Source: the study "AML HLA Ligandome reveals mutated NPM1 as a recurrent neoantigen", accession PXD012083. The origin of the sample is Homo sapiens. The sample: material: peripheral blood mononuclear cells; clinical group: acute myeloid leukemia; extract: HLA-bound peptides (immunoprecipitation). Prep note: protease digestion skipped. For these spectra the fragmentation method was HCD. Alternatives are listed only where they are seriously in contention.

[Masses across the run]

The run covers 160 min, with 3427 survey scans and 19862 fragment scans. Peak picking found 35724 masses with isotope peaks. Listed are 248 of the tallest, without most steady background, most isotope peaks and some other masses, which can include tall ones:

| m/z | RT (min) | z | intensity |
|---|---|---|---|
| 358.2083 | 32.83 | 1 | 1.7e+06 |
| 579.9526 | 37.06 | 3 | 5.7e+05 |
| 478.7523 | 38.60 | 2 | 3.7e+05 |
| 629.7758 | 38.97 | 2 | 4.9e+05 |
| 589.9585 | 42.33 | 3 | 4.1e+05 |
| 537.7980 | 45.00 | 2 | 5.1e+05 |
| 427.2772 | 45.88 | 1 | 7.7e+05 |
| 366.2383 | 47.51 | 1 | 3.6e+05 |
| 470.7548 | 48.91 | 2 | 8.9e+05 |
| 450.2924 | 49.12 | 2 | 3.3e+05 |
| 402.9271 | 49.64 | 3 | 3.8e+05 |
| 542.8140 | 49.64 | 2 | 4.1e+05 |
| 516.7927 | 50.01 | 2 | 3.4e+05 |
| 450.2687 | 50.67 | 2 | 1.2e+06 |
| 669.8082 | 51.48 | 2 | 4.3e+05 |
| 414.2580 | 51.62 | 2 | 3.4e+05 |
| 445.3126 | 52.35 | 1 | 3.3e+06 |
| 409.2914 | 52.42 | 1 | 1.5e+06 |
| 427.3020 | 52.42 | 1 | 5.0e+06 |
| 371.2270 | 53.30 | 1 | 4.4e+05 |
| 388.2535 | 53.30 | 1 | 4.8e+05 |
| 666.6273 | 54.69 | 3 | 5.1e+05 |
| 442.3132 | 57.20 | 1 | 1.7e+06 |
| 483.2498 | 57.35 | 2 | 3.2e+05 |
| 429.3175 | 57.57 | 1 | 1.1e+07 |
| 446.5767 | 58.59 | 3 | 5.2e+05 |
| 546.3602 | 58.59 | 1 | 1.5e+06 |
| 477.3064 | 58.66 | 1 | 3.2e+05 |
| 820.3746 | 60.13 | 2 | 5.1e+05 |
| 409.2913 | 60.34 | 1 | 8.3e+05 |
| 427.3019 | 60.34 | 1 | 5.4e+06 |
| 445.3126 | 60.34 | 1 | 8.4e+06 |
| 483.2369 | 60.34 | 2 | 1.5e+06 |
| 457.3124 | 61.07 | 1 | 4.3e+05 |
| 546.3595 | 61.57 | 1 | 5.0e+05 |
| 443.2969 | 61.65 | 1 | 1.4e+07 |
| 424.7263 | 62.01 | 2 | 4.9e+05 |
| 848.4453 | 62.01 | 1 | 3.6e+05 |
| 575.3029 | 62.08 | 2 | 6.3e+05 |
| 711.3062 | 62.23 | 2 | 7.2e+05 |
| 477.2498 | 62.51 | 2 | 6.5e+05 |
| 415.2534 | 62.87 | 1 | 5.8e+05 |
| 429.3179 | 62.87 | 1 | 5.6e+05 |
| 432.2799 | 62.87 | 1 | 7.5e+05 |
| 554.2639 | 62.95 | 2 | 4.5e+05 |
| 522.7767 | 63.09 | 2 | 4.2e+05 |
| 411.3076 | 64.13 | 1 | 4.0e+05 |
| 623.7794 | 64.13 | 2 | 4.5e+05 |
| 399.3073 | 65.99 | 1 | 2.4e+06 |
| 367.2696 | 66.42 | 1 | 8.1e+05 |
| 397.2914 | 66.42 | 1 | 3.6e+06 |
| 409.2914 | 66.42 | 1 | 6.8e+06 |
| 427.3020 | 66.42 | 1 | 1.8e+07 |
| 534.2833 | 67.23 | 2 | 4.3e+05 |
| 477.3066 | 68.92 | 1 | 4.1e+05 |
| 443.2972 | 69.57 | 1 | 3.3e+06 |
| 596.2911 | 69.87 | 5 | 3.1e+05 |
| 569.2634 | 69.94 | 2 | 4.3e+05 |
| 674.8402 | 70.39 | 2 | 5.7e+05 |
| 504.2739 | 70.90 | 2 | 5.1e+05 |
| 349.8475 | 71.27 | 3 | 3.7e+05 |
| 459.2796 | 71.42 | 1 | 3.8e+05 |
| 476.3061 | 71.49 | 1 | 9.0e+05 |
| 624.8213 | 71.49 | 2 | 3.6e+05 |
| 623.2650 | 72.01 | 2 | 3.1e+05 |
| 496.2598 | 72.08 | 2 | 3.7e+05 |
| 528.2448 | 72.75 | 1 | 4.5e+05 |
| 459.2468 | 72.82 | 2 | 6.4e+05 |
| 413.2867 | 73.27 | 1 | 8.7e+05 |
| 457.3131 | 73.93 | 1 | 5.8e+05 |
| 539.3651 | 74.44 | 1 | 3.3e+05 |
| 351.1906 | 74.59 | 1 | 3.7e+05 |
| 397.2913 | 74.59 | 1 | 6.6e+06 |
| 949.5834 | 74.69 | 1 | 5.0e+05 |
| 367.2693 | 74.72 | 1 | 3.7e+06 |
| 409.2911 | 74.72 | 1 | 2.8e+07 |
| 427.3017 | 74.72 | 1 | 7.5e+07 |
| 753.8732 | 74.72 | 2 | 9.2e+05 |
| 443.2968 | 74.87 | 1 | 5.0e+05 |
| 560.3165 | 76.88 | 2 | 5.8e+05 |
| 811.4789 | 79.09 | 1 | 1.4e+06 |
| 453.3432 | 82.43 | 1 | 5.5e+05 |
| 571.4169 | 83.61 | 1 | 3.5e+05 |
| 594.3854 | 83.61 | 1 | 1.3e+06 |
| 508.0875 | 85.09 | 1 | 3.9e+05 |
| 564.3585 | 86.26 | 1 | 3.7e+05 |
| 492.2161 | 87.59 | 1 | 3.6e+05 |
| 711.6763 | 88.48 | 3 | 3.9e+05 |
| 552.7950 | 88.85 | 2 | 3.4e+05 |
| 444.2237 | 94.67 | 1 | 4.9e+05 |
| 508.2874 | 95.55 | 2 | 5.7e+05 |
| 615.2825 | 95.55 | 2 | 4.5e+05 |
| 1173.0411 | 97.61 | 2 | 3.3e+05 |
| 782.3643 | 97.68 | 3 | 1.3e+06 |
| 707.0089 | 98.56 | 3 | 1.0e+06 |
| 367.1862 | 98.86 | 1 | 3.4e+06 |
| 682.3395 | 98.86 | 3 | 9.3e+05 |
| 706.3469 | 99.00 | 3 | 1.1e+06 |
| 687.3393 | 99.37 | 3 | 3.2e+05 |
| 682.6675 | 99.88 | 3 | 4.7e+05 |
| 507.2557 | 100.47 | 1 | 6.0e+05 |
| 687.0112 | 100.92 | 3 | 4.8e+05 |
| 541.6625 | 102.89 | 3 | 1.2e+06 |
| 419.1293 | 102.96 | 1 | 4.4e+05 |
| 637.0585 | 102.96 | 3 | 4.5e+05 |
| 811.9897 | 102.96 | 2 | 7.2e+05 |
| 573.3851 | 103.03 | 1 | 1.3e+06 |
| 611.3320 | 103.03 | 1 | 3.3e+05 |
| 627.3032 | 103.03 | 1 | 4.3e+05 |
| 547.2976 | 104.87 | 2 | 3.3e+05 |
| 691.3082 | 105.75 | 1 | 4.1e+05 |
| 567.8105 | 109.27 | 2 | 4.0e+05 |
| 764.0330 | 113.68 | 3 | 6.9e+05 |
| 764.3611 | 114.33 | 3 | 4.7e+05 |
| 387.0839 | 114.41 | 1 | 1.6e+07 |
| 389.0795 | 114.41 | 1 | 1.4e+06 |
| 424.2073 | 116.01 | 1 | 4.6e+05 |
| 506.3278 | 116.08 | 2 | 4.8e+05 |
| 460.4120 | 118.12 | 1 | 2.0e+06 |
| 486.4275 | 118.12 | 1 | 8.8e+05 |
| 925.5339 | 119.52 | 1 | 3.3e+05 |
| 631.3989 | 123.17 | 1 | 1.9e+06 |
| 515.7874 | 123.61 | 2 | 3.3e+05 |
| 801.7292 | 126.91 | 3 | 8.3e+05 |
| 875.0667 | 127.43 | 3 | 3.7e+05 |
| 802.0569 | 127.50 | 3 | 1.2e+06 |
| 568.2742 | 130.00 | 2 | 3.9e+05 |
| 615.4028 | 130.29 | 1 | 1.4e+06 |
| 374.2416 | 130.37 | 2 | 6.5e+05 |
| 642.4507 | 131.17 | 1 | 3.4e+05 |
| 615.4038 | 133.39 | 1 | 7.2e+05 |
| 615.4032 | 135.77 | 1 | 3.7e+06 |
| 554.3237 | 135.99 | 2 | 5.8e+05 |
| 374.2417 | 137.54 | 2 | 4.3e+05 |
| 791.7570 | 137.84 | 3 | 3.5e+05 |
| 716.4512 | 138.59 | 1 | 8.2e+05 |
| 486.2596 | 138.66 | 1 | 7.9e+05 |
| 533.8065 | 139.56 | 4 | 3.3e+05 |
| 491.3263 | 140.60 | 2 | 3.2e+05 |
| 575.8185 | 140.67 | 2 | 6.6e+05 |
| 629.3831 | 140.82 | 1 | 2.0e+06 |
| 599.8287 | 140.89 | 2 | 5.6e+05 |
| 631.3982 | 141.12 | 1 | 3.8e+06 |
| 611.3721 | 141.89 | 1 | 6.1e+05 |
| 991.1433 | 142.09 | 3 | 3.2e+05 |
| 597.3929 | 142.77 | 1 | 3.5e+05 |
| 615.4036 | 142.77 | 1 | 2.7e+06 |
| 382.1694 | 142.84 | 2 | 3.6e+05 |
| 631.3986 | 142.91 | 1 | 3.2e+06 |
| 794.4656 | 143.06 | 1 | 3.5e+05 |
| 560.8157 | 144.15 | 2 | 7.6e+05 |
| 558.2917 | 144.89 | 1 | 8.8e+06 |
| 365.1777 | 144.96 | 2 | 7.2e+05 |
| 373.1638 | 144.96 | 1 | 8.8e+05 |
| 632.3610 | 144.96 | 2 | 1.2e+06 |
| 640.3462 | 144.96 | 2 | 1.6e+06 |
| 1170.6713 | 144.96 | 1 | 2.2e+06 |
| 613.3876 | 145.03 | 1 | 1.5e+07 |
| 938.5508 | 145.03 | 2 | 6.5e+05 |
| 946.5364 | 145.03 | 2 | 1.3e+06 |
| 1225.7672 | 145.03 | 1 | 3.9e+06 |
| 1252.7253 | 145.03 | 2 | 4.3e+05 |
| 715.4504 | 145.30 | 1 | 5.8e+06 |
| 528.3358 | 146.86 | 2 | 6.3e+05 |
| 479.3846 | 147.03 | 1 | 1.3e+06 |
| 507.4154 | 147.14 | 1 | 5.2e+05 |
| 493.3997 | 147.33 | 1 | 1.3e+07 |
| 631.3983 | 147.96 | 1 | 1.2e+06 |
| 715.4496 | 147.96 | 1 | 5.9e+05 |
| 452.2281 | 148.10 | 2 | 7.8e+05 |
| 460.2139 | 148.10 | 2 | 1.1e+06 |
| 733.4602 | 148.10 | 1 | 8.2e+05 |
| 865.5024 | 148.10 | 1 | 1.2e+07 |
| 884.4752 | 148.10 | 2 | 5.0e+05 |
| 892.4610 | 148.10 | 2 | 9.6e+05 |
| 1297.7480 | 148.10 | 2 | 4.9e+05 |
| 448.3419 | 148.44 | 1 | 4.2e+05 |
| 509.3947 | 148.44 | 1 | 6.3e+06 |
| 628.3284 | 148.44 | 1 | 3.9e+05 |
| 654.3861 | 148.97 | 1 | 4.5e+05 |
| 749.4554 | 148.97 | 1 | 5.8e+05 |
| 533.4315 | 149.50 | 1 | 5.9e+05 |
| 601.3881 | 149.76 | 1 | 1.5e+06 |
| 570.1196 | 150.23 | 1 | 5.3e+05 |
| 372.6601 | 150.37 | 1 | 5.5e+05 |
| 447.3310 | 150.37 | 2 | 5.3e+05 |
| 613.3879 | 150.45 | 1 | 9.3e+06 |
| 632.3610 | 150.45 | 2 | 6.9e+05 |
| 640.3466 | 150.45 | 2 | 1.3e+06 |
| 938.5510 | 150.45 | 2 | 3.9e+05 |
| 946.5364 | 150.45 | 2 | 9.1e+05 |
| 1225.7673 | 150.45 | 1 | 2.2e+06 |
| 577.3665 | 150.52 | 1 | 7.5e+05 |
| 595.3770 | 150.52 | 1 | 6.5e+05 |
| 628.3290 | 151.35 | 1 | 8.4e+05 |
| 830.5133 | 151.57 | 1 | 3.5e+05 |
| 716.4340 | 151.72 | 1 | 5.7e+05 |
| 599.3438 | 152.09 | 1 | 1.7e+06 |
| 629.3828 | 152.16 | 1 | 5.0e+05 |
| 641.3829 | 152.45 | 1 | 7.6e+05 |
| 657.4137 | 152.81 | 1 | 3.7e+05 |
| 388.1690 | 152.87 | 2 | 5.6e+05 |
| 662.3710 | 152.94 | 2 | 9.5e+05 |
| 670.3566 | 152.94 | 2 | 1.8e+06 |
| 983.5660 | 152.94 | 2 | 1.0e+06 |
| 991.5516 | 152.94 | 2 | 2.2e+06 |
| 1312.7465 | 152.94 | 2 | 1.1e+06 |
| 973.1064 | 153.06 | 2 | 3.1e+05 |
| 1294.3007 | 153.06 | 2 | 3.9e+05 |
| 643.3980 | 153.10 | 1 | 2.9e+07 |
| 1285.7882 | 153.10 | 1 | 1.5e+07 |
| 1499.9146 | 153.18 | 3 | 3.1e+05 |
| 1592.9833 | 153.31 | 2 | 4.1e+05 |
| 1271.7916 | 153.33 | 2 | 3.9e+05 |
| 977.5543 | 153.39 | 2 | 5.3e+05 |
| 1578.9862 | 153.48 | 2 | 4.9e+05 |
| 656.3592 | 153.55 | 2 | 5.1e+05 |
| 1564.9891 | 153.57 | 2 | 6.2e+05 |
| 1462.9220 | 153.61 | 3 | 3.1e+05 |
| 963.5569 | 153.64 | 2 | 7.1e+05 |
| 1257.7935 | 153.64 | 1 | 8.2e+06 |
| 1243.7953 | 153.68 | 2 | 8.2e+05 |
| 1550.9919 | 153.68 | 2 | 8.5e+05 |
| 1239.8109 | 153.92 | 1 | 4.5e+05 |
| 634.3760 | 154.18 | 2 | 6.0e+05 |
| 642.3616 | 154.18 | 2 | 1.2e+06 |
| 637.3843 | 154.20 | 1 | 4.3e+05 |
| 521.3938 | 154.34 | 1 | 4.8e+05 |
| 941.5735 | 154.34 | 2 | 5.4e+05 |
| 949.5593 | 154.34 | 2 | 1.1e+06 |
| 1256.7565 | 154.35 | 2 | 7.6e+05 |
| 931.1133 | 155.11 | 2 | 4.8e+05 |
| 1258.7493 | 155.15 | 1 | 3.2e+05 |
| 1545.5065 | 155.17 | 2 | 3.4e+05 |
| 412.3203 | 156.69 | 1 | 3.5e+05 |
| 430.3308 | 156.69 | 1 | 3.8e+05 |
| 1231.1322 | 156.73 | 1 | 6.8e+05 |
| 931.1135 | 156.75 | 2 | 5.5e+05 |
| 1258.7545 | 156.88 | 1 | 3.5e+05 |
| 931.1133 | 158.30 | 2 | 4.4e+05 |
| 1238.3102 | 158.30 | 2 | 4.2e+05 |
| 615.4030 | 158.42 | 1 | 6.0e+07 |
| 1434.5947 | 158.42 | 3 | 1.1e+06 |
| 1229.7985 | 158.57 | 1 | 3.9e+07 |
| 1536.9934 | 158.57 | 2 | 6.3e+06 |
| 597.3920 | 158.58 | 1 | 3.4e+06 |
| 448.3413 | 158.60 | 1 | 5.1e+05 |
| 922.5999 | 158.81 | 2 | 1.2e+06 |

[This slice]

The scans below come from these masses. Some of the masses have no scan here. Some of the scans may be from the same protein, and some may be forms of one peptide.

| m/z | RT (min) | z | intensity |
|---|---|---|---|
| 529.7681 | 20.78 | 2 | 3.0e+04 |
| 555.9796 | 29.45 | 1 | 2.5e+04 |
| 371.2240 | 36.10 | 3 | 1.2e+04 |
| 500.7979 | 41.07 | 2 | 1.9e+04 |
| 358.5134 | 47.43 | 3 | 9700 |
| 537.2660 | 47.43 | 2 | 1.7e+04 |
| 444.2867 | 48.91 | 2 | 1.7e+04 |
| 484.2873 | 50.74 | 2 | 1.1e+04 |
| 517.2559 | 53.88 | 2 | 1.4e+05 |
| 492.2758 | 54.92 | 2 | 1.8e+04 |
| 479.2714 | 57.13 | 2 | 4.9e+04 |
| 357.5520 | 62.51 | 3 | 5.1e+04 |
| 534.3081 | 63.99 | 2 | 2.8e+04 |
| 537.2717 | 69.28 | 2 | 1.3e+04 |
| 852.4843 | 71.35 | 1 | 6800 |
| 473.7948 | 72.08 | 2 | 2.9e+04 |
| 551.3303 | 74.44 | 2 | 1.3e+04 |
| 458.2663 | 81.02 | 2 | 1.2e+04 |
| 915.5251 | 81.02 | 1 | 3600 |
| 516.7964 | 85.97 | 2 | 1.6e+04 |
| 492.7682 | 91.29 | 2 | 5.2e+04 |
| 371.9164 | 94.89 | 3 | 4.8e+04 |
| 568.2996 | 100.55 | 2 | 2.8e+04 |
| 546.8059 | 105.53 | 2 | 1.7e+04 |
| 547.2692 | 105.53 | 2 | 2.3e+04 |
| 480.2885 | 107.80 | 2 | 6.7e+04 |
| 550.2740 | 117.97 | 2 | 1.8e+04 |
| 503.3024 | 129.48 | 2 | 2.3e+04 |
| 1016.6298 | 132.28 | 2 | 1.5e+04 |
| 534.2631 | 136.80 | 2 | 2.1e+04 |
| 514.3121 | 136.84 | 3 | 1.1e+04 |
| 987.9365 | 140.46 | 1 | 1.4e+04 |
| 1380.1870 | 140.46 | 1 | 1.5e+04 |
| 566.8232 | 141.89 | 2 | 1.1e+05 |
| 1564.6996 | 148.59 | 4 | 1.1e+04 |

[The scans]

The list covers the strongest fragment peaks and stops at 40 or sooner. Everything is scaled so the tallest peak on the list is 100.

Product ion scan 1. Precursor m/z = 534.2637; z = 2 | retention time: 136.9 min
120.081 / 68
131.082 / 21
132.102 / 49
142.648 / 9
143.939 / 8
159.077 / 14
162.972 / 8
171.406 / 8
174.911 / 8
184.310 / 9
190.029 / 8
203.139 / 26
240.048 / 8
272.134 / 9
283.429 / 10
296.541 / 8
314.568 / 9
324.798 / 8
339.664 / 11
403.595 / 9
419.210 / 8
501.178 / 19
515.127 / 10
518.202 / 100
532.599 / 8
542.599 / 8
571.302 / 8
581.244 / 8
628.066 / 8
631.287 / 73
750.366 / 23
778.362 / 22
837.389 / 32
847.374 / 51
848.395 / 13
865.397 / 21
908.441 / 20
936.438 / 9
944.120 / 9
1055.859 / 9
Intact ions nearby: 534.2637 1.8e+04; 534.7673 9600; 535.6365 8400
Match: DRMDLFSAL
Confidence in the match: firm
Explained peaks: 132.102 = y1, 203.139 = y2, 272.134 = b2, 518.202 = b4, 631.287 = b5, 778.362 = b6, 865.397 = b7, 936.438 = b8, 501.178 = b4-17, 847.374 = b7-18, 750.366 = a6, 837.389 = a7, 131.082 = SA-28 internal, 159.077 = SA internal, 120.081 = imm(F)

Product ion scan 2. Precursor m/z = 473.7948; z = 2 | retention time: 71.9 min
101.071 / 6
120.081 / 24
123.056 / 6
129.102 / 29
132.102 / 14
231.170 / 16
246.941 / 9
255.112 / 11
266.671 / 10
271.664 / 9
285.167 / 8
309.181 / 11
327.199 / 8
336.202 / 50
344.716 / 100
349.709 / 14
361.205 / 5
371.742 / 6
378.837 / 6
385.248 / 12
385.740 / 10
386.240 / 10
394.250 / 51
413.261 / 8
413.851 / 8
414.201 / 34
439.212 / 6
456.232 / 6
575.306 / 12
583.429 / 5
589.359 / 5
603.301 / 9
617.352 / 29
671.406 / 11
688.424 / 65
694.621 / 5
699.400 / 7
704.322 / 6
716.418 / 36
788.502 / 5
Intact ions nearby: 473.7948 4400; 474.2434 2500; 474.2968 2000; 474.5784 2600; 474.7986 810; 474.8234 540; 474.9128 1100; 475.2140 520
Match: QRKFGVVL
Confidence in the match: good
Explained peaks: 132.102 = y1, 231.170 = y2, 285.167 = b2, 413.261 = b3, 617.352 = b5, 309.181 = b5^2+, 716.418 = b6, 271.664 = b4-18^2+, 699.400 = b6-17, 349.709 = b6-18^2+, 101.071 = a1, 589.359 = a5, 688.424 = a6, 120.081 = imm(F)

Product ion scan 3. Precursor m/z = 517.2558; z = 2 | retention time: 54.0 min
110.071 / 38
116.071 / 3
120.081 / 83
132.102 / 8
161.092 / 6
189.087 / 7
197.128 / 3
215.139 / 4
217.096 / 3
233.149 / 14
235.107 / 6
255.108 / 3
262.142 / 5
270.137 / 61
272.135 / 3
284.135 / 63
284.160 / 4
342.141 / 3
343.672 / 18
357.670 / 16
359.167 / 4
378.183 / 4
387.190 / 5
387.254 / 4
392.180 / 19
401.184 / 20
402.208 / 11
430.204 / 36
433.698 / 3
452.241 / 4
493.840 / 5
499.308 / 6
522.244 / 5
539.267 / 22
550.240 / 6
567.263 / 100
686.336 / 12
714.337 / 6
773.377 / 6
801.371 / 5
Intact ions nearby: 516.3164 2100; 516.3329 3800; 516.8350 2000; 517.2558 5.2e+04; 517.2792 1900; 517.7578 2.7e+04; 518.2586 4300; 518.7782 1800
Match: DRSAHFSTL
Confidence in the match: firm
Explained peaks: 132.102 = y1, 233.149 = y2, 272.135 = b2, 359.167 = b3, 430.204 = b4, 567.263 = b5, 284.135 = b5^2+, 714.337 = b6, 357.670 = b6^2+, 801.371 = b7, 401.184 = b7^2+, 215.139 = y2-18, 255.108 = b2-17, 342.141 = b3-17, 550.240 = b5-17, 392.180 = b7-18^2+, 402.208 = a4, 539.267 = a5, 686.336 = a6, 161.092 = ST-28 internal, 189.087 = ST internal, 217.096 = FS-18 internal, 235.107 = FS internal, 110.071 = imm(H), 120.081 = imm(F)

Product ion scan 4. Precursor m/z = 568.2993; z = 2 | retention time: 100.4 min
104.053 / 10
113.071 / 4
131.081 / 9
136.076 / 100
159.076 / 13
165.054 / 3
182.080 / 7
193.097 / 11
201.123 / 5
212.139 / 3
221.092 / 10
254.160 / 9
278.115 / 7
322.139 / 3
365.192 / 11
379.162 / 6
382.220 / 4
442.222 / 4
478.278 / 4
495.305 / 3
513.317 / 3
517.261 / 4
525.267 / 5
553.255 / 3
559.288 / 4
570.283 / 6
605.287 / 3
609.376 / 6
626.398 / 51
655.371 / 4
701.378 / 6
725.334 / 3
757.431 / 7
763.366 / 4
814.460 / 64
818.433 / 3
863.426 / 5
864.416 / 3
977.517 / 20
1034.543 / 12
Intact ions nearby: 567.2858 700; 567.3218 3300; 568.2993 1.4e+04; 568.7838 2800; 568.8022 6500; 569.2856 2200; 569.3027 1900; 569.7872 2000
Match: TGYGMPRQIL
Confidence in the match: firm
Explained peaks: 626.398 = y5, 757.431 = y6, 814.460 = y7, 977.517 = y8, 1034.543 = y9, 159.076 = b2, 322.139 = b3, 379.162 = b4, 609.376 = y5-17, 131.081 = a2, 559.288 = parent-18^2+, 193.097 = GY-28 internal, 221.092 = GY internal, 254.160 = PR internal, 278.115 = GYG internal, 382.220 = PRQ internal, 442.222 = GMPR internal, 495.305 = PRQI internal, 104.053 = imm(M), 136.076 = imm(Y)

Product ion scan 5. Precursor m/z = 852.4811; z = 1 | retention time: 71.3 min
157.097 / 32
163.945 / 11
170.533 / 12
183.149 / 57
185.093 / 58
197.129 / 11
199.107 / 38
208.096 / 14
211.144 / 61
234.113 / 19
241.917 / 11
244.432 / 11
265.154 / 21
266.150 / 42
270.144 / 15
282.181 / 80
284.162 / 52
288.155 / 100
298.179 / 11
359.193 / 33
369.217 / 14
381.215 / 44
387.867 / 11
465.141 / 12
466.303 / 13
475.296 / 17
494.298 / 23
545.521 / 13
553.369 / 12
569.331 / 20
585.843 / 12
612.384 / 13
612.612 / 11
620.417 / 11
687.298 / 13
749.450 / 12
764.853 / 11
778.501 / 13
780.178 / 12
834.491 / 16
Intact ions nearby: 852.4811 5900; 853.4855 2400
Match: SPVPIAPTA
Confidence in the match: good
Explained peaks: 288.155 = y3, 359.193 = y4, 569.331 = y6, 185.093 = b2, 284.162 = b3, 381.215 = b4, 494.298 = b5, 270.144 = y3-18, 157.097 = a2, 466.303 = a5, 282.181 = PIA internal

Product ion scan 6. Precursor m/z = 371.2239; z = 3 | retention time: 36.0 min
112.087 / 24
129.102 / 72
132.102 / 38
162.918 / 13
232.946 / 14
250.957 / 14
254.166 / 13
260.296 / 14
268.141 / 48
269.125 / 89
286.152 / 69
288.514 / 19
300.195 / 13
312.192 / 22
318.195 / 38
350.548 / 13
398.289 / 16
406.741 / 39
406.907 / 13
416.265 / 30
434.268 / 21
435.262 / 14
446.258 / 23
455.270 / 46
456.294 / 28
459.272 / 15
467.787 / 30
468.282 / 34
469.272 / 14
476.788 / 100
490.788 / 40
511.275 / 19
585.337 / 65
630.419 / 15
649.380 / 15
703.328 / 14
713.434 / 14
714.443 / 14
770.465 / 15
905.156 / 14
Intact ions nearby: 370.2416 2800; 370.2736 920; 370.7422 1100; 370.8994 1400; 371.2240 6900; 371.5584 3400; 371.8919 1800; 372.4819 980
Match: ERIKERPAL
Confidence in the match: firm
Explained peaks: 132.102 = y1, 300.195 = y3, 456.294 = y4, 585.337 = y5, 713.434 = y6, 286.152 = b2, 406.741 = b6^2+, 455.270 = b7^2+, 490.788 = b8^2+, 268.141 = b2-18, 269.125 = b2-17, 446.258 = b7-18^2+, 398.289 = RIK internal, 112.087 = imm(R-17)

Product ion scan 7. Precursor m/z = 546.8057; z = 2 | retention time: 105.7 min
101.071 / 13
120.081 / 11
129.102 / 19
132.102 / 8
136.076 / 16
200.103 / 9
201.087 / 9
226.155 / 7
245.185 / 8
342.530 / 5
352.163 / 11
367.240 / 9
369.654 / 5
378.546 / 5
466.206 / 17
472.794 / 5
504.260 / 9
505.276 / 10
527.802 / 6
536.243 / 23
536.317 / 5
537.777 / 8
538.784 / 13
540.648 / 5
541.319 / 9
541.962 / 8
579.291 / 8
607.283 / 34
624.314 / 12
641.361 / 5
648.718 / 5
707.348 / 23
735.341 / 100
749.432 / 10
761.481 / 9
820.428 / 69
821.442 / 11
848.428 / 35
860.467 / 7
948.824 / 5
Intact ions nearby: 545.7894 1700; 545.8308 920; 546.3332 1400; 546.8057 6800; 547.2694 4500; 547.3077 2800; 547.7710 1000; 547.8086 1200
Match: TRYDAQLIL
Confidence in the match: firm
Explained peaks: 132.102 = y1, 245.185 = y2, 536.243 = b4, 607.283 = b5, 735.341 = b6, 848.428 = b7, 579.291 = a5, 707.348 = a6, 820.428 = a7, 101.071 = imm(Q), 136.076 = imm(Y)

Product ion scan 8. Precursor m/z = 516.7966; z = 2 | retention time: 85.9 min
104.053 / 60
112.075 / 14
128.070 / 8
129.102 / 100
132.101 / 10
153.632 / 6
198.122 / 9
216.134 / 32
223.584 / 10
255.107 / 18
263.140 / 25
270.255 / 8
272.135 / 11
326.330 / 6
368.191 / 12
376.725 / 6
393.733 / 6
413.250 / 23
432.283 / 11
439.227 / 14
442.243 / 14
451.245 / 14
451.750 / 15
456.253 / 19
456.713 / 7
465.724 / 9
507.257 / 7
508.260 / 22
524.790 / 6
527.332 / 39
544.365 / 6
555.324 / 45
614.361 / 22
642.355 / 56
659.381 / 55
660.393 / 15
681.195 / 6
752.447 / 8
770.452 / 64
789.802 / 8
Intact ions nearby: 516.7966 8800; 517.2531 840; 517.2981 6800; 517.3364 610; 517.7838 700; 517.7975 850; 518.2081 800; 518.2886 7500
Match: DRLAVSKML
Confidence in the match: firm
Explained peaks: 132.101 = y1, 263.140 = y2, 272.135 = b2, 456.253 = b4, 555.324 = b5, 642.355 = b6, 770.452 = b7, 451.245 = b8^2+, 255.107 = b2-17, 368.191 = b3-17, 439.227 = b4-17, 752.447 = b7-18, 376.725 = b7-18^2+, 442.243 = b8-18^2+, 614.361 = a6, 198.122 = SK-18 internal, 216.134 = SK internal, 104.053 = imm(M), 451.750 = b8^2+ isotope

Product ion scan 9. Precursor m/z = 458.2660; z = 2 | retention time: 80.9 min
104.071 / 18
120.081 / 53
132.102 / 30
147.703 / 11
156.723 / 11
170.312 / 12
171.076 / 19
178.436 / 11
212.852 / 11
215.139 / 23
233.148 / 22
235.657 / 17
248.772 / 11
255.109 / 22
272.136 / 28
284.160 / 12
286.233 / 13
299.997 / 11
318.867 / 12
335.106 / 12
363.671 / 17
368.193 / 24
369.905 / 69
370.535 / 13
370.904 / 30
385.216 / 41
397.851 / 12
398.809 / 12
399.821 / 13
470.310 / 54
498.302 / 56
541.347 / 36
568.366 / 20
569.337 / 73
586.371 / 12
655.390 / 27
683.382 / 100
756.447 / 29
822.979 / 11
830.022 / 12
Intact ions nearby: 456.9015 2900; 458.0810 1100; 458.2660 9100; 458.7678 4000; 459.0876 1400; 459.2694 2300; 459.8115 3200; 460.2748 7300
Match: DRLIANTL
Confidence in the match: good
Explained peaks: 132.102 = y1, 233.148 = y2, 272.136 = b2, 385.216 = b3, 498.302 = b4, 569.337 = b5, 683.382 = b6, 215.139 = y2-18, 255.109 = b2-17, 368.193 = b3-17, 470.310 = a4, 541.347 = a5, 655.390 = a6

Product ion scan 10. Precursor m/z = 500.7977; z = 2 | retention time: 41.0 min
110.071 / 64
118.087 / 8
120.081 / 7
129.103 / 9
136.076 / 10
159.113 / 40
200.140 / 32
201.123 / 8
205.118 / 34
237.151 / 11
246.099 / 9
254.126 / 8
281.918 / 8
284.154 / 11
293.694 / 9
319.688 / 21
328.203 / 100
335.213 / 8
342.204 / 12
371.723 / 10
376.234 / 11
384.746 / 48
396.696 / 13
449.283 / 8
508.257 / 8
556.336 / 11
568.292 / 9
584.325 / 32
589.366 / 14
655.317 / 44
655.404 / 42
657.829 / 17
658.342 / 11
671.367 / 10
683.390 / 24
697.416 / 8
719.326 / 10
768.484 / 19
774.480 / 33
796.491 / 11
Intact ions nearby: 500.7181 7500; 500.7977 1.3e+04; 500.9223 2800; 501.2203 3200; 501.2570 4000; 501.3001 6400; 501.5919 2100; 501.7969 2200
Match: NRKGQVLSV
Confidence in the match: good
Explained peaks: 118.087 = y1, 205.118 = y2, 584.325 = b5, 683.390 = b6, 342.204 = b6^2+, 796.491 = b7, 254.126 = b2-17, 284.154 = b5-17^2+, 556.336 = a5, 655.404 = a6, 768.484 = a7

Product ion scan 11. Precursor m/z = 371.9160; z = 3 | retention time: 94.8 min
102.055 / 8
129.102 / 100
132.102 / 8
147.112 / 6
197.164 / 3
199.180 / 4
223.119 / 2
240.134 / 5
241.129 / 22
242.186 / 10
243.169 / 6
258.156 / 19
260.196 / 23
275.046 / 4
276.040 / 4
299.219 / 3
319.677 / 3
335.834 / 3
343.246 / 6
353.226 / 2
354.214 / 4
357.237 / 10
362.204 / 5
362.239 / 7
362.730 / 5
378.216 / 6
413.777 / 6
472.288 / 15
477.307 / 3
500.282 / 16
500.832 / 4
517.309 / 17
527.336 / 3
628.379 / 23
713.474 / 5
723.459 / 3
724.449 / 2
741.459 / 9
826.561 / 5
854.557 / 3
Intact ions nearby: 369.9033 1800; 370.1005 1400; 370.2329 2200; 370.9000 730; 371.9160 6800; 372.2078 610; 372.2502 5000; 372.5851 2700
Match: TRLEKLLKL
Confidence in the match: firm
Explained peaks: 132.102 = y1, 260.196 = y2, 258.156 = b2, 500.282 = b4, 628.379 = b5, 741.459 = b6, 242.186 = y2-18, 243.169 = y2-17, 299.219 = y5-17^2+, 241.129 = b2-17, 353.226 = b3-18, 354.214 = b3-17, 343.246 = a3, 472.288 = a4, 102.055 = imm(E)

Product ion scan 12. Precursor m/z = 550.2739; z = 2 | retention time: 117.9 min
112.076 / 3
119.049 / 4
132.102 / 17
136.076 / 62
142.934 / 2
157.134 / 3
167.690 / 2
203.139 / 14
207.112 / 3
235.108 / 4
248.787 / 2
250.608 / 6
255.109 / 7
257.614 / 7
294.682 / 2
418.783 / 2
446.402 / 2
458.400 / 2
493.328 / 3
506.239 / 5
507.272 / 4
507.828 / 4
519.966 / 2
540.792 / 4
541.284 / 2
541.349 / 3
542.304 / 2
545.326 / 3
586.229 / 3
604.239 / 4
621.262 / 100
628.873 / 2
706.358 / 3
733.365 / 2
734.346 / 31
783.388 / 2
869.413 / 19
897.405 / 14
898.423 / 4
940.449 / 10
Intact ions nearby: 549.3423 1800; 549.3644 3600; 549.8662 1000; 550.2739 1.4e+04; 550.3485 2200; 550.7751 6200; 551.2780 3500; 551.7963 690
Match: DRFSDIYAL
Confidence in the match: firm
Explained peaks: 132.102 = y1, 203.139 = y2, 506.239 = b4, 621.262 = b5, 734.346 = b6, 897.405 = b7, 255.109 = b2-17, 604.239 = b5-17, 869.413 = a7, 207.112 = FS-28 internal, 235.108 = FS internal, 136.076 = imm(Y)

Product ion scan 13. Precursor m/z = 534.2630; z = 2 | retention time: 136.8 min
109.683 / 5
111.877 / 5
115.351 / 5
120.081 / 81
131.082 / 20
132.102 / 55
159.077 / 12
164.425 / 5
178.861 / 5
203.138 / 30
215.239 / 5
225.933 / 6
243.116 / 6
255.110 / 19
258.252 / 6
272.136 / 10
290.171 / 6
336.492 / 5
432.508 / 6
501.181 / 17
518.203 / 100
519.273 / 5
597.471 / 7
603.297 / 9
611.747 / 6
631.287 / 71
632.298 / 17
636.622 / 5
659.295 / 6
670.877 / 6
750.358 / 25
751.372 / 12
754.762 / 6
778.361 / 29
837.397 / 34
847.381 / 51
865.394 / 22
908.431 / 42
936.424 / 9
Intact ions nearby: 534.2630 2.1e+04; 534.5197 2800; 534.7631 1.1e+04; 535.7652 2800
Same precursor as scan 1 and at about the same time. Shared peaks include scan 1's b2, b4, b5, b6, b7, b8, y1 and y2.
Match: DRMDLFSAL
Confidence in the match: firm
Explained peaks: 132.102 = y1, 203.138 = y2, 290.171 = y3, 272.136 = b2, 518.203 = b4, 631.287 = b5, 778.361 = b6, 865.394 = b7, 936.424 = b8, 255.110 = b2-17, 501.181 = b4-17, 847.381 = b7-18, 750.358 = a6, 837.397 = a7, 908.431 = a8, 131.082 = SA-28 internal, 159.077 = SA internal, 120.081 = imm(F)

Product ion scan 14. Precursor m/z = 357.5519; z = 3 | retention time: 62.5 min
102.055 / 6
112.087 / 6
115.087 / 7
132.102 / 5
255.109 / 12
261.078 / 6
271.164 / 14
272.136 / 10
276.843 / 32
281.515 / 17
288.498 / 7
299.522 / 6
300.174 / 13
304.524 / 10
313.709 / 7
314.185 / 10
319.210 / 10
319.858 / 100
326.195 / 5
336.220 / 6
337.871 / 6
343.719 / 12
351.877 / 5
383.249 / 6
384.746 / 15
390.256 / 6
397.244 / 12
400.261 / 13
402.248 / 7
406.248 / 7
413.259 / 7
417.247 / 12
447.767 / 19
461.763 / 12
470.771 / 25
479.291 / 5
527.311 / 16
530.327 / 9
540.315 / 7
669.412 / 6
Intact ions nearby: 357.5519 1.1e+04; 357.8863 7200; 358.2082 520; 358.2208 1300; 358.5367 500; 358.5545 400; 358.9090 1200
Match: DRLRIREL
Confidence in the match: firm
Explained peaks: 132.102 = y1, 417.247 = y3, 530.327 = y4, 343.719 = y5^2+, 400.261 = y6^2+, 319.210 = y7^3+, 272.136 = b2, 271.164 = b4^2+, 255.109 = b2-17, 397.244 = b6-17^2+, 461.763 = b7-17^2+, 351.877 = parent-17^3+, 102.055 = imm(E), 112.087 = imm(R-17)

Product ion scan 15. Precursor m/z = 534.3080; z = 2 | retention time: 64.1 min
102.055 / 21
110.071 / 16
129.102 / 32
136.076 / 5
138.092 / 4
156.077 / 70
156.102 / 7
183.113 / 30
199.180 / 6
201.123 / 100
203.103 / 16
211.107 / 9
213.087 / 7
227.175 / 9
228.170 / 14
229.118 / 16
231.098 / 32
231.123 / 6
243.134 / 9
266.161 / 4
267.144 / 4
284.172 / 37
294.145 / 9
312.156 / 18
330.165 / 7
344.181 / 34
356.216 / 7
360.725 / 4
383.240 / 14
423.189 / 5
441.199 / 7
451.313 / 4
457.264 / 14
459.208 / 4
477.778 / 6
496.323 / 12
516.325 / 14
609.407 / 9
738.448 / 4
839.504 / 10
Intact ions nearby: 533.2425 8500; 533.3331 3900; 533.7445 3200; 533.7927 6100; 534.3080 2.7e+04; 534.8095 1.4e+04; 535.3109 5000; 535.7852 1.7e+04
Match: EVTELLVKH
Confidence in the match: firm
Explained peaks: 156.077 = y1, 284.172 = y2, 383.240 = y3, 496.323 = y4, 609.407 = y5, 738.448 = y6, 839.504 = y7, 229.118 = b2, 330.165 = b3, 459.208 = b4, 266.161 = y2-18, 267.144 = y2-17, 360.725 = y6-18^2+, 211.107 = b2-18, 312.156 = b3-18, 441.199 = b4-18, 102.055 = a1, 201.123 = a2, 199.180 = LL-28 internal, 203.103 = TE-28 internal, 213.087 = TE-18 internal, 227.175 = LL internal, 228.170 = VK internal, 231.098 = TE internal, 243.134 = EL internal, 344.181 = TEL internal, 356.216 = ELL internal, 457.264 = TELL internal, 110.071 = imm(H)

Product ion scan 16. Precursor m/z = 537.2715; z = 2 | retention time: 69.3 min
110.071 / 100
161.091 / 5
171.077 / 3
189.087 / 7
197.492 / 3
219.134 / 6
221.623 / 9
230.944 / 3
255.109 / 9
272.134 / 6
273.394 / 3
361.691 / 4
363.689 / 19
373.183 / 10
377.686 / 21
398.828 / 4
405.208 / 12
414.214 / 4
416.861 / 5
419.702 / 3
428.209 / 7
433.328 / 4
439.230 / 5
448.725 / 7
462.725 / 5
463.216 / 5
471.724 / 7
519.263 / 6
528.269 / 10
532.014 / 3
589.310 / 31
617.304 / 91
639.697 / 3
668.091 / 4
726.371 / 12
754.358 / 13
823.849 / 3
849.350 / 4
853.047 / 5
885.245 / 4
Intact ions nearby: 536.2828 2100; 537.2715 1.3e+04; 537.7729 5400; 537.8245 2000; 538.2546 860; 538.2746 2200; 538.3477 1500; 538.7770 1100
Match: DRTPFHTSL
Confidence in the match: firm
Explained peaks: 219.134 = y2, 272.134 = b2, 373.183 = b3, 617.304 = b5, 754.358 = b6, 377.686 = b6^2+, 428.209 = b7^2+, 471.724 = b8^2+, 439.230 = y4-18, 255.109 = b2-17, 463.216 = b8-17^2+, 589.310 = a5, 726.371 = a6, 528.269 = parent-18^2+, 161.091 = TS-28 internal, 171.077 = TS-18 internal, 189.087 = TS internal, 110.071 = imm(H)

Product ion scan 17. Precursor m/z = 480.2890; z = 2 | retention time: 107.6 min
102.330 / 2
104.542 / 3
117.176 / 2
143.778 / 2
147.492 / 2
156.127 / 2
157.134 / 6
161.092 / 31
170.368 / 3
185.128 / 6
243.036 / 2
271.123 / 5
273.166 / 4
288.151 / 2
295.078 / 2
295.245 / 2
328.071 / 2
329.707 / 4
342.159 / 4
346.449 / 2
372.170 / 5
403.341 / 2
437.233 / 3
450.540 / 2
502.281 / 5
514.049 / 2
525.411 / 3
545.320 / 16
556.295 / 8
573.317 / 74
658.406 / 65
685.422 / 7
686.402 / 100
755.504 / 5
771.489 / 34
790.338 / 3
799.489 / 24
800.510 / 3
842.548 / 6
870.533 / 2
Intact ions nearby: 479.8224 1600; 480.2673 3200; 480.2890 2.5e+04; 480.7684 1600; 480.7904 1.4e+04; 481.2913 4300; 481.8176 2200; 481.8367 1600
Match: MRTIAILAA
Confidence in the match: tentative
Alternatives: MRTLAILAA [tentative]
These differ only by I and L, which have the same mass.
Explained peaks for the first candidate: 161.092 = y2, 288.151 = b2, 502.281 = b4, 573.317 = b5, 686.402 = b6, 799.489 = b7, 271.123 = b2-17, 372.170 = b3-17, 556.295 = b5-17, 545.320 = a5, 658.406 = a6, 771.489 = a7, 157.134 = IA-28 internal, 185.128 = IA internal

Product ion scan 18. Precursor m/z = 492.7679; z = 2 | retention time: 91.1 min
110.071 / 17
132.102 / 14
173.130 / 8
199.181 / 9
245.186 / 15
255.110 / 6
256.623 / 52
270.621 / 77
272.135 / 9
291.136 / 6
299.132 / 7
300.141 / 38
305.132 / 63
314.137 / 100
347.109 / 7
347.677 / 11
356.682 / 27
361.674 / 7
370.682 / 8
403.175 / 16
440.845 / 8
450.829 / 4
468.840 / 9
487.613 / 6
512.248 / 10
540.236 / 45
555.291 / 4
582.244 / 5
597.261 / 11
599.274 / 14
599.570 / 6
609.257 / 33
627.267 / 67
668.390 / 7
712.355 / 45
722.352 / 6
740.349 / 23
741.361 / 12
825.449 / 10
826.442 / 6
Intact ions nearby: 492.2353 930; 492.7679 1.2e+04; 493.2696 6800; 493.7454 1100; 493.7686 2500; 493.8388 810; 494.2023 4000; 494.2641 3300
Match: DRMHSLLI
Confidence in the match: firm
Explained peaks: 132.102 = y1, 245.186 = y2, 272.135 = b2, 403.175 = b3, 540.236 = b4, 270.621 = b4^2+, 627.267 = b5, 314.137 = b5^2+, 740.349 = b6, 370.682 = b6^2+, 255.110 = b2-17, 609.257 = b5-18, 305.132 = b5-18^2+, 361.674 = b6-18^2+, 599.274 = a5, 712.355 = a6, 110.071 = imm(H)

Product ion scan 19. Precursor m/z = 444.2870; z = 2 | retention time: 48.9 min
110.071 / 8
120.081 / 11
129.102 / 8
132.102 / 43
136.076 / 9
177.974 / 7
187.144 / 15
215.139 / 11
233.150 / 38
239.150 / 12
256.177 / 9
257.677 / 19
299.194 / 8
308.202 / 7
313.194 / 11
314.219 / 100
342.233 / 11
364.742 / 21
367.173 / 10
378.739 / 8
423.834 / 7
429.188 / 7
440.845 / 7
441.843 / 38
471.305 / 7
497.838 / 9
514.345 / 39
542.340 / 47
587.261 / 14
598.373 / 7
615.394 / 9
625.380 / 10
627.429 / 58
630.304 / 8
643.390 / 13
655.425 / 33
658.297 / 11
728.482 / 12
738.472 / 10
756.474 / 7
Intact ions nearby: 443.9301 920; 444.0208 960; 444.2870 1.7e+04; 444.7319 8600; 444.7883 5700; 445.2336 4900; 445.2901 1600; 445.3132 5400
Match: VRKSALTL
Confidence in the match: good
Explained peaks: 132.102 = y1, 233.150 = y2, 256.177 = b2, 471.305 = b4, 542.340 = b5, 655.425 = b6, 756.474 = b7, 378.739 = b7^2+, 215.139 = y2-18, 239.150 = b2-17, 514.345 = a5, 627.429 = a6, 728.482 = a7

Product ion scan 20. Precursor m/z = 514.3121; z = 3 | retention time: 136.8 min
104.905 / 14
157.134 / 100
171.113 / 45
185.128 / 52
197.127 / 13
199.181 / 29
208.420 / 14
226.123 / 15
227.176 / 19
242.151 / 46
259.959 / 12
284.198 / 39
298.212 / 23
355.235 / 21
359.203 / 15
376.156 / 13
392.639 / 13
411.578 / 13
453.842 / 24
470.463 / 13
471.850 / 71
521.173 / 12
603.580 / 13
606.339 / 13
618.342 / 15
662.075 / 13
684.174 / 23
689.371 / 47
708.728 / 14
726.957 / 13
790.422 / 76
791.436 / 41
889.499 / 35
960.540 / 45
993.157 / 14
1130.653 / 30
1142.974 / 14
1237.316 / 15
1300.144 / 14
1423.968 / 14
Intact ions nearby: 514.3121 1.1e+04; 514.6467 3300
Match: AILLGLAVTAMKSRP
Confidence in the match: firm
Explained peaks: 359.203 = y3, 618.342 = y5, 689.371 = y6, 790.422 = y7, 889.499 = y8, 960.540 = y9, 1130.653 = y11, 185.128 = b2, 298.212 = b3, 157.134 = a2, 171.113 = LG internal, 199.181 = IL-28 internal, 227.176 = IL internal, 242.151 = GLA internal, 284.198 = LLG internal, 355.235 = LGLA internal

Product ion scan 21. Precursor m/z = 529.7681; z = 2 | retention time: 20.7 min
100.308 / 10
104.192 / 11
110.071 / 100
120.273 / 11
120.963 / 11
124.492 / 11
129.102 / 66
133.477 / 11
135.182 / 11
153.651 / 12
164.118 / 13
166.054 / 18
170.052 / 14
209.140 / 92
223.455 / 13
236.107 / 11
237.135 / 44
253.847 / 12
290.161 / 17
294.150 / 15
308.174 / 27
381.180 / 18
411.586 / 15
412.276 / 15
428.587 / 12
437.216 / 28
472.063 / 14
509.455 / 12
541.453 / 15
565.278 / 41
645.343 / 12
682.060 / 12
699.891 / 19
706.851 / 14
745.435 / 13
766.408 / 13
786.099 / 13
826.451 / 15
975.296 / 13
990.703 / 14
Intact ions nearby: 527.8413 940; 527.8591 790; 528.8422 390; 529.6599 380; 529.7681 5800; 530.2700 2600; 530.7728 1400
Match: HVAEQISKM[+15.9949]
Confidence in the match: firm
Explained peaks: 166.054 = y1, 294.150 = y2, 381.180 = y3, 237.135 = b2, 308.174 = b3, 437.216 = b4, 565.278 = b5, 290.161 = b3-18, 209.140 = a2, 110.071 = imm(H)

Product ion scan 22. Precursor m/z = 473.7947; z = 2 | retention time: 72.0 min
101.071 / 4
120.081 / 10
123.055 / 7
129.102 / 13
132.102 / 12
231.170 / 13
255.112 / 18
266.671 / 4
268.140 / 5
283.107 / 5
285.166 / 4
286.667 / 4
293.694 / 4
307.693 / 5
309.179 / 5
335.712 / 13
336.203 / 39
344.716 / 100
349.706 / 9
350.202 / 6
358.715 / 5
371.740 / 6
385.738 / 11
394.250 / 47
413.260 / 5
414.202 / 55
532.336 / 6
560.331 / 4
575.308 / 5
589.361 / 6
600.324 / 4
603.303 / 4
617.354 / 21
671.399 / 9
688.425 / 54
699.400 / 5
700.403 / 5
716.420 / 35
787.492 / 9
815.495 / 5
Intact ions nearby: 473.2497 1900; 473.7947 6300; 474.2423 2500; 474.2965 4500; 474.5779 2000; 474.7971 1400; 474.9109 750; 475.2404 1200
The same precursor as scan 2 and at about the same time. Recurring here: that scan's b2, b3, b5, b5^2+, b6, y1 and y2.
Match: QRKFGVVL
Confidence in the match: firm
Explained peaks: 132.102 = y1, 231.170 = y2, 285.166 = b2, 413.260 = b3, 560.331 = b4, 617.354 = b5, 309.179 = b5^2+, 716.420 = b6, 358.715 = b6^2+, 815.495 = b7, 268.140 = b2-17, 600.324 = b5-17, 699.400 = b6-17, 349.706 = b6-18^2+, 350.202 = b6-17^2+, 101.071 = a1, 532.336 = a4, 589.361 = a5, 688.425 = a6, 787.492 = a7, 120.081 = imm(F)

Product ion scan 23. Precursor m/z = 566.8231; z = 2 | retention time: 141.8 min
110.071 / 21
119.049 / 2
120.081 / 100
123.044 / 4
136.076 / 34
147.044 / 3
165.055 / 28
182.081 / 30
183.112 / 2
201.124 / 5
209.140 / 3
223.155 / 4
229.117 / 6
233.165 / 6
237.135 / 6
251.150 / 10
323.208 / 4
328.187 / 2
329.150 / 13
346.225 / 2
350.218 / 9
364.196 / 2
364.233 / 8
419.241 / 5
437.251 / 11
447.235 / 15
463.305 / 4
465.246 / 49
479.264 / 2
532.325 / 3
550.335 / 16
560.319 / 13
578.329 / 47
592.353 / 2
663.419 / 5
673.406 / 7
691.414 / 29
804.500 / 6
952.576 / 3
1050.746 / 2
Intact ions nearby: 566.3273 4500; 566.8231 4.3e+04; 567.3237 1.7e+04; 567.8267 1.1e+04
Match: EVVHLILFY
Confidence in the match: firm
Explained peaks: 182.081 = y1, 329.150 = y2, 229.117 = b2, 328.187 = b3, 465.246 = b4, 578.329 = b5, 691.414 = b6, 804.500 = b7, 447.235 = b4-18, 560.319 = b5-18, 673.406 = b6-18, 201.124 = a2, 437.251 = a4, 550.335 = a5, 663.419 = a6, 209.140 = VH-28 internal, 223.155 = HL-28 internal, 237.135 = VH internal, 251.150 = HL internal, 350.218 = VHL internal, 364.233 = HLI internal, 463.305 = VHLI internal, 110.071 = imm(H), 120.081 = imm(F), 136.076 = imm(Y)

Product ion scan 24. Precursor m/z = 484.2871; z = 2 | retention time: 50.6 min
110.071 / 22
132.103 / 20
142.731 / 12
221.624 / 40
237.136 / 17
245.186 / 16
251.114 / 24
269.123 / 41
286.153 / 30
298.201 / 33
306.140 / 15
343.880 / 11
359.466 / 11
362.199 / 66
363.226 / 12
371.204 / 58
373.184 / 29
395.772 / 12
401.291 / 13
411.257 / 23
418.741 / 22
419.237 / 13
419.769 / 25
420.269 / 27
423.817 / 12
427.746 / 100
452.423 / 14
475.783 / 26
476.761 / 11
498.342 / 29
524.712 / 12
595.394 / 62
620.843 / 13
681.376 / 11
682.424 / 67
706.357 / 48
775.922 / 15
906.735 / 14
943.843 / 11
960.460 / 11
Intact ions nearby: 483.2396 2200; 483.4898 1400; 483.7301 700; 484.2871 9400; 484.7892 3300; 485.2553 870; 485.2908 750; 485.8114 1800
Match: ERSPPRIL
Confidence in the match: firm
Explained peaks: 132.103 = y1, 245.186 = y2, 401.291 = y3, 498.342 = y4, 595.394 = y5, 298.201 = y5^2+, 682.424 = y6, 419.769 = y7^2+, 286.153 = b2, 373.184 = b3, 362.199 = b6^2+, 418.741 = b7^2+, 411.257 = y7-17^2+, 269.123 = b2-17, 706.357 = b6-17

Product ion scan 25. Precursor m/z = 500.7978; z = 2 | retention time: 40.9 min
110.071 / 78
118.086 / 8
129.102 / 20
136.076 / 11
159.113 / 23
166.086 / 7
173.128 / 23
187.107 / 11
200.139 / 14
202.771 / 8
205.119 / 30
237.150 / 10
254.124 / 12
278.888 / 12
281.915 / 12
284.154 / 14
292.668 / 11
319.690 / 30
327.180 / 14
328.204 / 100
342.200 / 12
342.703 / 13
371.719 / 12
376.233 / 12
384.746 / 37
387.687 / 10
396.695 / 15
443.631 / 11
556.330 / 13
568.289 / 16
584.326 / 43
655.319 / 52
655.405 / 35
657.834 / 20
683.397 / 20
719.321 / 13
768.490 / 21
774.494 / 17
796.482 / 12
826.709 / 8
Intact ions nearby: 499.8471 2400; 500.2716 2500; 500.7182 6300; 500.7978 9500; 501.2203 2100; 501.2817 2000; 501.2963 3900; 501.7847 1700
Same precursor as scan 10 and at about the same time. Shared peaks include that scan's b5, b6, b6^2+, b7, y1 and y2.
Match: NRKGQVLSV
Confidence in the match: firm
Explained peaks: 118.086 = y1, 205.119 = y2, 584.326 = b5, 292.668 = b5^2+, 683.397 = b6, 342.200 = b6^2+, 796.482 = b7, 187.107 = y2-18, 254.124 = b2-17, 284.154 = b5-17^2+, 556.330 = a5, 655.405 = a6, 768.490 = a7

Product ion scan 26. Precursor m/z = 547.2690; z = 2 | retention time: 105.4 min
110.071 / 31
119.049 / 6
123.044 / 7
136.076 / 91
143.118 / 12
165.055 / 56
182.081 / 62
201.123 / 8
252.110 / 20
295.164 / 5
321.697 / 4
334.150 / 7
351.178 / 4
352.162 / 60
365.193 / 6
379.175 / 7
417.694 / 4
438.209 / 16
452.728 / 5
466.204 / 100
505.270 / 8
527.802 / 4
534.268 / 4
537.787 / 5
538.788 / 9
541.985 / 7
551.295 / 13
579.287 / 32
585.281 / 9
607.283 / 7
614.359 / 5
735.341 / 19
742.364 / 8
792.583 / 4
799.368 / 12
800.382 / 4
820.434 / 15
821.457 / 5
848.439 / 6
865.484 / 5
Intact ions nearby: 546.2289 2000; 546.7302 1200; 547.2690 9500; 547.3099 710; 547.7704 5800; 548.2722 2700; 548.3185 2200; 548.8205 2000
Match: DVHNIYGLY
Confidence in the match: firm
Explained peaks: 182.081 = y1, 295.164 = y2, 352.162 = b3, 466.204 = b4, 579.287 = b5, 799.368 = b7, 334.150 = b3-18, 438.209 = a4, 551.295 = a5, 252.110 = HN internal, 351.178 = VHN internal, 365.193 = HNI internal, 110.071 = imm(H), 136.076 = imm(Y)

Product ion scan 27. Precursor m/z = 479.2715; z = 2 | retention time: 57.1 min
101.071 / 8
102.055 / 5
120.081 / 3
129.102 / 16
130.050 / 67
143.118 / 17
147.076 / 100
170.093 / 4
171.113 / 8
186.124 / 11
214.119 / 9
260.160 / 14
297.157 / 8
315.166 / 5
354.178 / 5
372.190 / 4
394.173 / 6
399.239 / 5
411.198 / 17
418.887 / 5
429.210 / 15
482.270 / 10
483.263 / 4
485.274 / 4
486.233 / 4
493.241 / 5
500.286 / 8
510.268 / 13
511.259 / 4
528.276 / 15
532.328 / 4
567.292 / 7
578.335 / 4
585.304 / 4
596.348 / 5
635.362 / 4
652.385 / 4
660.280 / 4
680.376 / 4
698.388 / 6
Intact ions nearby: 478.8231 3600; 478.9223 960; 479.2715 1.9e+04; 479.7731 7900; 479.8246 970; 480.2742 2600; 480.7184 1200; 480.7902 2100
Match: EGKNVIGLQ
Confidence in the match: good
Explained peaks: 147.076 = y1, 260.160 = y2, 315.166 = b3, 429.210 = b4, 528.276 = b5, 698.388 = b7, 130.050 = y1-17, 297.157 = b3-18, 411.198 = b4-18, 510.268 = b5-18, 680.376 = b7-18, 102.055 = a1, 500.286 = a5, 143.118 = IG-28 internal, 171.113 = IG internal, 186.124 = GK internal, 214.119 = NV internal, 101.071 = imm(Q)

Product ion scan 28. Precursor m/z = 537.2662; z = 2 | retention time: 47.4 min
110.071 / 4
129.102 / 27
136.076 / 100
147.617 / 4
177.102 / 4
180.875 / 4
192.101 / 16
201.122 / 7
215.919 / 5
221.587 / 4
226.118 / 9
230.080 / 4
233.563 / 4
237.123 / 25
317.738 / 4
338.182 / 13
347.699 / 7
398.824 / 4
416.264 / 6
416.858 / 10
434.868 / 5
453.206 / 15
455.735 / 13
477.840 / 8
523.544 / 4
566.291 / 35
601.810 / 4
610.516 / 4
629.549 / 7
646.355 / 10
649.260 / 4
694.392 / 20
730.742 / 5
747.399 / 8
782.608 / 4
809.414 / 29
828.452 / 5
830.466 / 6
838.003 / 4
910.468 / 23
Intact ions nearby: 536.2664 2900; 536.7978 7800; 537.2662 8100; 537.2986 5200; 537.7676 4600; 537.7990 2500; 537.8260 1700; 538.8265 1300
Match: YTDKIDRY
Confidence in the match: firm
Explained peaks: 338.182 = y2, 453.206 = y3, 566.291 = y4, 694.392 = y5, 347.699 = y5^2+, 809.414 = y6, 910.468 = y7, 455.735 = y7^2+, 237.123 = a2, 136.076 = imm(Y)

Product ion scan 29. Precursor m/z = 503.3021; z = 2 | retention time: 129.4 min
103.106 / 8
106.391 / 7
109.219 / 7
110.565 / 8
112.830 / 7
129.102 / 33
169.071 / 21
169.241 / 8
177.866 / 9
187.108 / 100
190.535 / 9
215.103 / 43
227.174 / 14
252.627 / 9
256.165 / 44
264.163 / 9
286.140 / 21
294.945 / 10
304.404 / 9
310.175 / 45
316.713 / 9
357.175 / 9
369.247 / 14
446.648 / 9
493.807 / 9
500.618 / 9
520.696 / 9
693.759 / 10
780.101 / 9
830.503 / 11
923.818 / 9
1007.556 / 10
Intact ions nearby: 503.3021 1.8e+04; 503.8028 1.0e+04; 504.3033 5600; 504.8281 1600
Match: DVAALLIKY
Confidence in the match: tentative
Explained peaks: 310.175 = y2, 215.103 = b2, 286.140 = b3, 357.175 = b4, 187.108 = a2, 227.174 = LL internal, 256.165 = AAL internal, 369.247 = AALL internal

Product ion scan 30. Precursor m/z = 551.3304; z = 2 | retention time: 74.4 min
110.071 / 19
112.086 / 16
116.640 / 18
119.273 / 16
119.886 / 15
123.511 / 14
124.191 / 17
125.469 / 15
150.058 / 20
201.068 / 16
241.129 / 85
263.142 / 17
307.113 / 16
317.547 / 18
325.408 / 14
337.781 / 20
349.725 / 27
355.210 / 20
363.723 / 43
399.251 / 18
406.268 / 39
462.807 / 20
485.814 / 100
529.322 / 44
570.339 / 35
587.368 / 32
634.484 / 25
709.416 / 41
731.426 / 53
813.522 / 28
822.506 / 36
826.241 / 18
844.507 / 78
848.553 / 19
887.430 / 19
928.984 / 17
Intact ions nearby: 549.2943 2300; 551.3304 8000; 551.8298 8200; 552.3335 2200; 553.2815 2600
Match: TRLAQRLIM
Confidence in the match: firm
Explained peaks: 150.058 = y1, 263.142 = y2, 731.426 = y6, 844.507 = y7, 570.339 = b5, 363.723 = b6^2+, 241.129 = b2-17, 709.416 = b6-17, 355.210 = b6-17^2+, 822.506 = b7-17, 112.086 = imm(R-17)

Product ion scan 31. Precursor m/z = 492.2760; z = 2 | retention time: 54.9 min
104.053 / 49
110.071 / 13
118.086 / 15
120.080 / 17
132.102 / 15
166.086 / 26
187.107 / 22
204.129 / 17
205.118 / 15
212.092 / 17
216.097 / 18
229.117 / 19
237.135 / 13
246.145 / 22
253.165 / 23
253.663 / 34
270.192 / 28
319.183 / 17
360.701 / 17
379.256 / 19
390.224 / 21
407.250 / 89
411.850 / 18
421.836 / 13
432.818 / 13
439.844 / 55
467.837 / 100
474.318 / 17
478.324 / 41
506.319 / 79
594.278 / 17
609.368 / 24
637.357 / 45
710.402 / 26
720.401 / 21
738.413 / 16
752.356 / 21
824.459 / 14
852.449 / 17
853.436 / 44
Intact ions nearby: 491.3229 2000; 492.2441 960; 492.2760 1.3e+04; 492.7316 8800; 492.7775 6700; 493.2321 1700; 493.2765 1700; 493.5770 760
Match: LRHVMTNL
Confidence in the match: firm
Explained peaks: 132.102 = y1, 246.145 = y2, 270.192 = b2, 407.250 = b3, 506.319 = b4, 253.663 = b4^2+, 637.357 = b5, 319.183 = b5^2+, 738.413 = b6, 852.449 = b7, 229.117 = y2-17, 853.436 = y7-17, 253.165 = b2-17, 390.224 = b3-17, 720.401 = b6-18, 360.701 = b6-18^2+, 379.256 = a3, 478.324 = a4, 609.368 = a5, 824.459 = a7, 216.097 = TN internal, 237.135 = HV internal, 104.053 = imm(M), 110.071 = imm(H)

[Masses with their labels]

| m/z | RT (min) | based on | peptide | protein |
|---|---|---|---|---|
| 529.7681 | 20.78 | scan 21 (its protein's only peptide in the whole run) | HVAEQISKM[+15.9949] | PLCB2 (rests on one peptide) |
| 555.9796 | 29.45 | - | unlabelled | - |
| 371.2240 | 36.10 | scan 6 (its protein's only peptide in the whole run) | ERIKERPAL | MFAP3 (rests on one peptide) |
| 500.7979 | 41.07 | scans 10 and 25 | NRKGQVLSV | CLTC |
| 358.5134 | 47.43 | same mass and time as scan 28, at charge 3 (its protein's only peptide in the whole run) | YTDKIDRY | TSPAN4 (rests on one peptide) |
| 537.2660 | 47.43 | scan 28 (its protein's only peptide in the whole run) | YTDKIDRY | TSPAN4 (rests on one peptide) |
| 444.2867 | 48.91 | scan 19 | VRKSALTL | HEATR5B |
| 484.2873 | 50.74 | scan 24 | ERSPPRIL | RUNX1 |
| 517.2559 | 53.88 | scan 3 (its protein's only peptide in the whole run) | DRSAHFSTL | OGT (rests on one peptide) |
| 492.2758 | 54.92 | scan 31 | LRHVMTNL | CALM1 |
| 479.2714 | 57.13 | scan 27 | EGKNVIGLQ | TAGLN2 |
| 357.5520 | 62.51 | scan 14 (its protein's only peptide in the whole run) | DRLRIREL | CCDC77 (rests on one peptide) |
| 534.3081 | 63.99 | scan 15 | EVTELLVKH | TNKS2 |
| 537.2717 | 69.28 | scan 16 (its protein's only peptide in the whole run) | DRTPFHTSL | DMTN (rests on one peptide) |
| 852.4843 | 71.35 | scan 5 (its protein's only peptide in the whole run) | SPVPIAPTA | EIF4G1 (rests on one peptide) |
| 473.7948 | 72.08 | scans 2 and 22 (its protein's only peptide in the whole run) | QRKFGVVL | COPE (rests on one peptide) |
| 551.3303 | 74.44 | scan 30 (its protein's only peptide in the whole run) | TRLAQRLIM | SCAP (rests on one peptide) |
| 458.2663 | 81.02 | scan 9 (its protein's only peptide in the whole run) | DRLIANTL | CMTR2 (rests on one peptide) |
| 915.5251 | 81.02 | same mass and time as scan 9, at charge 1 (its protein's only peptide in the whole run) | DRLIANTL | CMTR2 (rests on one peptide) |
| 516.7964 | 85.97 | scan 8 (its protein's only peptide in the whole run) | DRLAVSKML | COPG2 (rests on one peptide) |
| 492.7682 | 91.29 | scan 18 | DRMHSLLI | COPA |
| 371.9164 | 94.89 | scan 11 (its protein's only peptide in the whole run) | TRLEKLLKL | ACAP1 (rests on one peptide) |
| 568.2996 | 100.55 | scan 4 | TGYGMPRQIL | TAGLN2 |
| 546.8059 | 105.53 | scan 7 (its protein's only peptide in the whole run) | TRYDAQLIL | KMT5B (rests on one peptide) |
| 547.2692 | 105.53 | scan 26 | DVHNIYGLY | GANAB |
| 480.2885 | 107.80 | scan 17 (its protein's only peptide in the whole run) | MRTIAILAA (I or L uncertain) | DEFA5 (or a close relative) (rests on one peptide) |
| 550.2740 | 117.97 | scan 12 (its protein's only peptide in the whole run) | DRFSDIYAL | CUL2 (rests on one peptide) |
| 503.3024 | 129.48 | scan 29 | DVAALLIKY (uncertain) | TNKS2, if the peptide is right |
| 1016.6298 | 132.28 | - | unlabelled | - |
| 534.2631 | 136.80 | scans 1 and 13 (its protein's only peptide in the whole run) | DRMDLFSAL | UBE2O (rests on one peptide) |
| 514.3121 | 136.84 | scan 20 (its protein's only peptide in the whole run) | AILLGLAVTAMKSRP | HIGD2A (rests on one peptide) |
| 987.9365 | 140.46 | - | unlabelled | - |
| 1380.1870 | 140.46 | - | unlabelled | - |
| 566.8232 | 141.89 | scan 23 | EVVHLILFY | MMS19 |
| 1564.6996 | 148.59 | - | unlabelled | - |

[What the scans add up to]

- Scans 4 and 27: 2 peptides of Transgelin-2 (TAGLN2, P37802). These scans cover residues 169-177 and 190-199 of its 199 residues.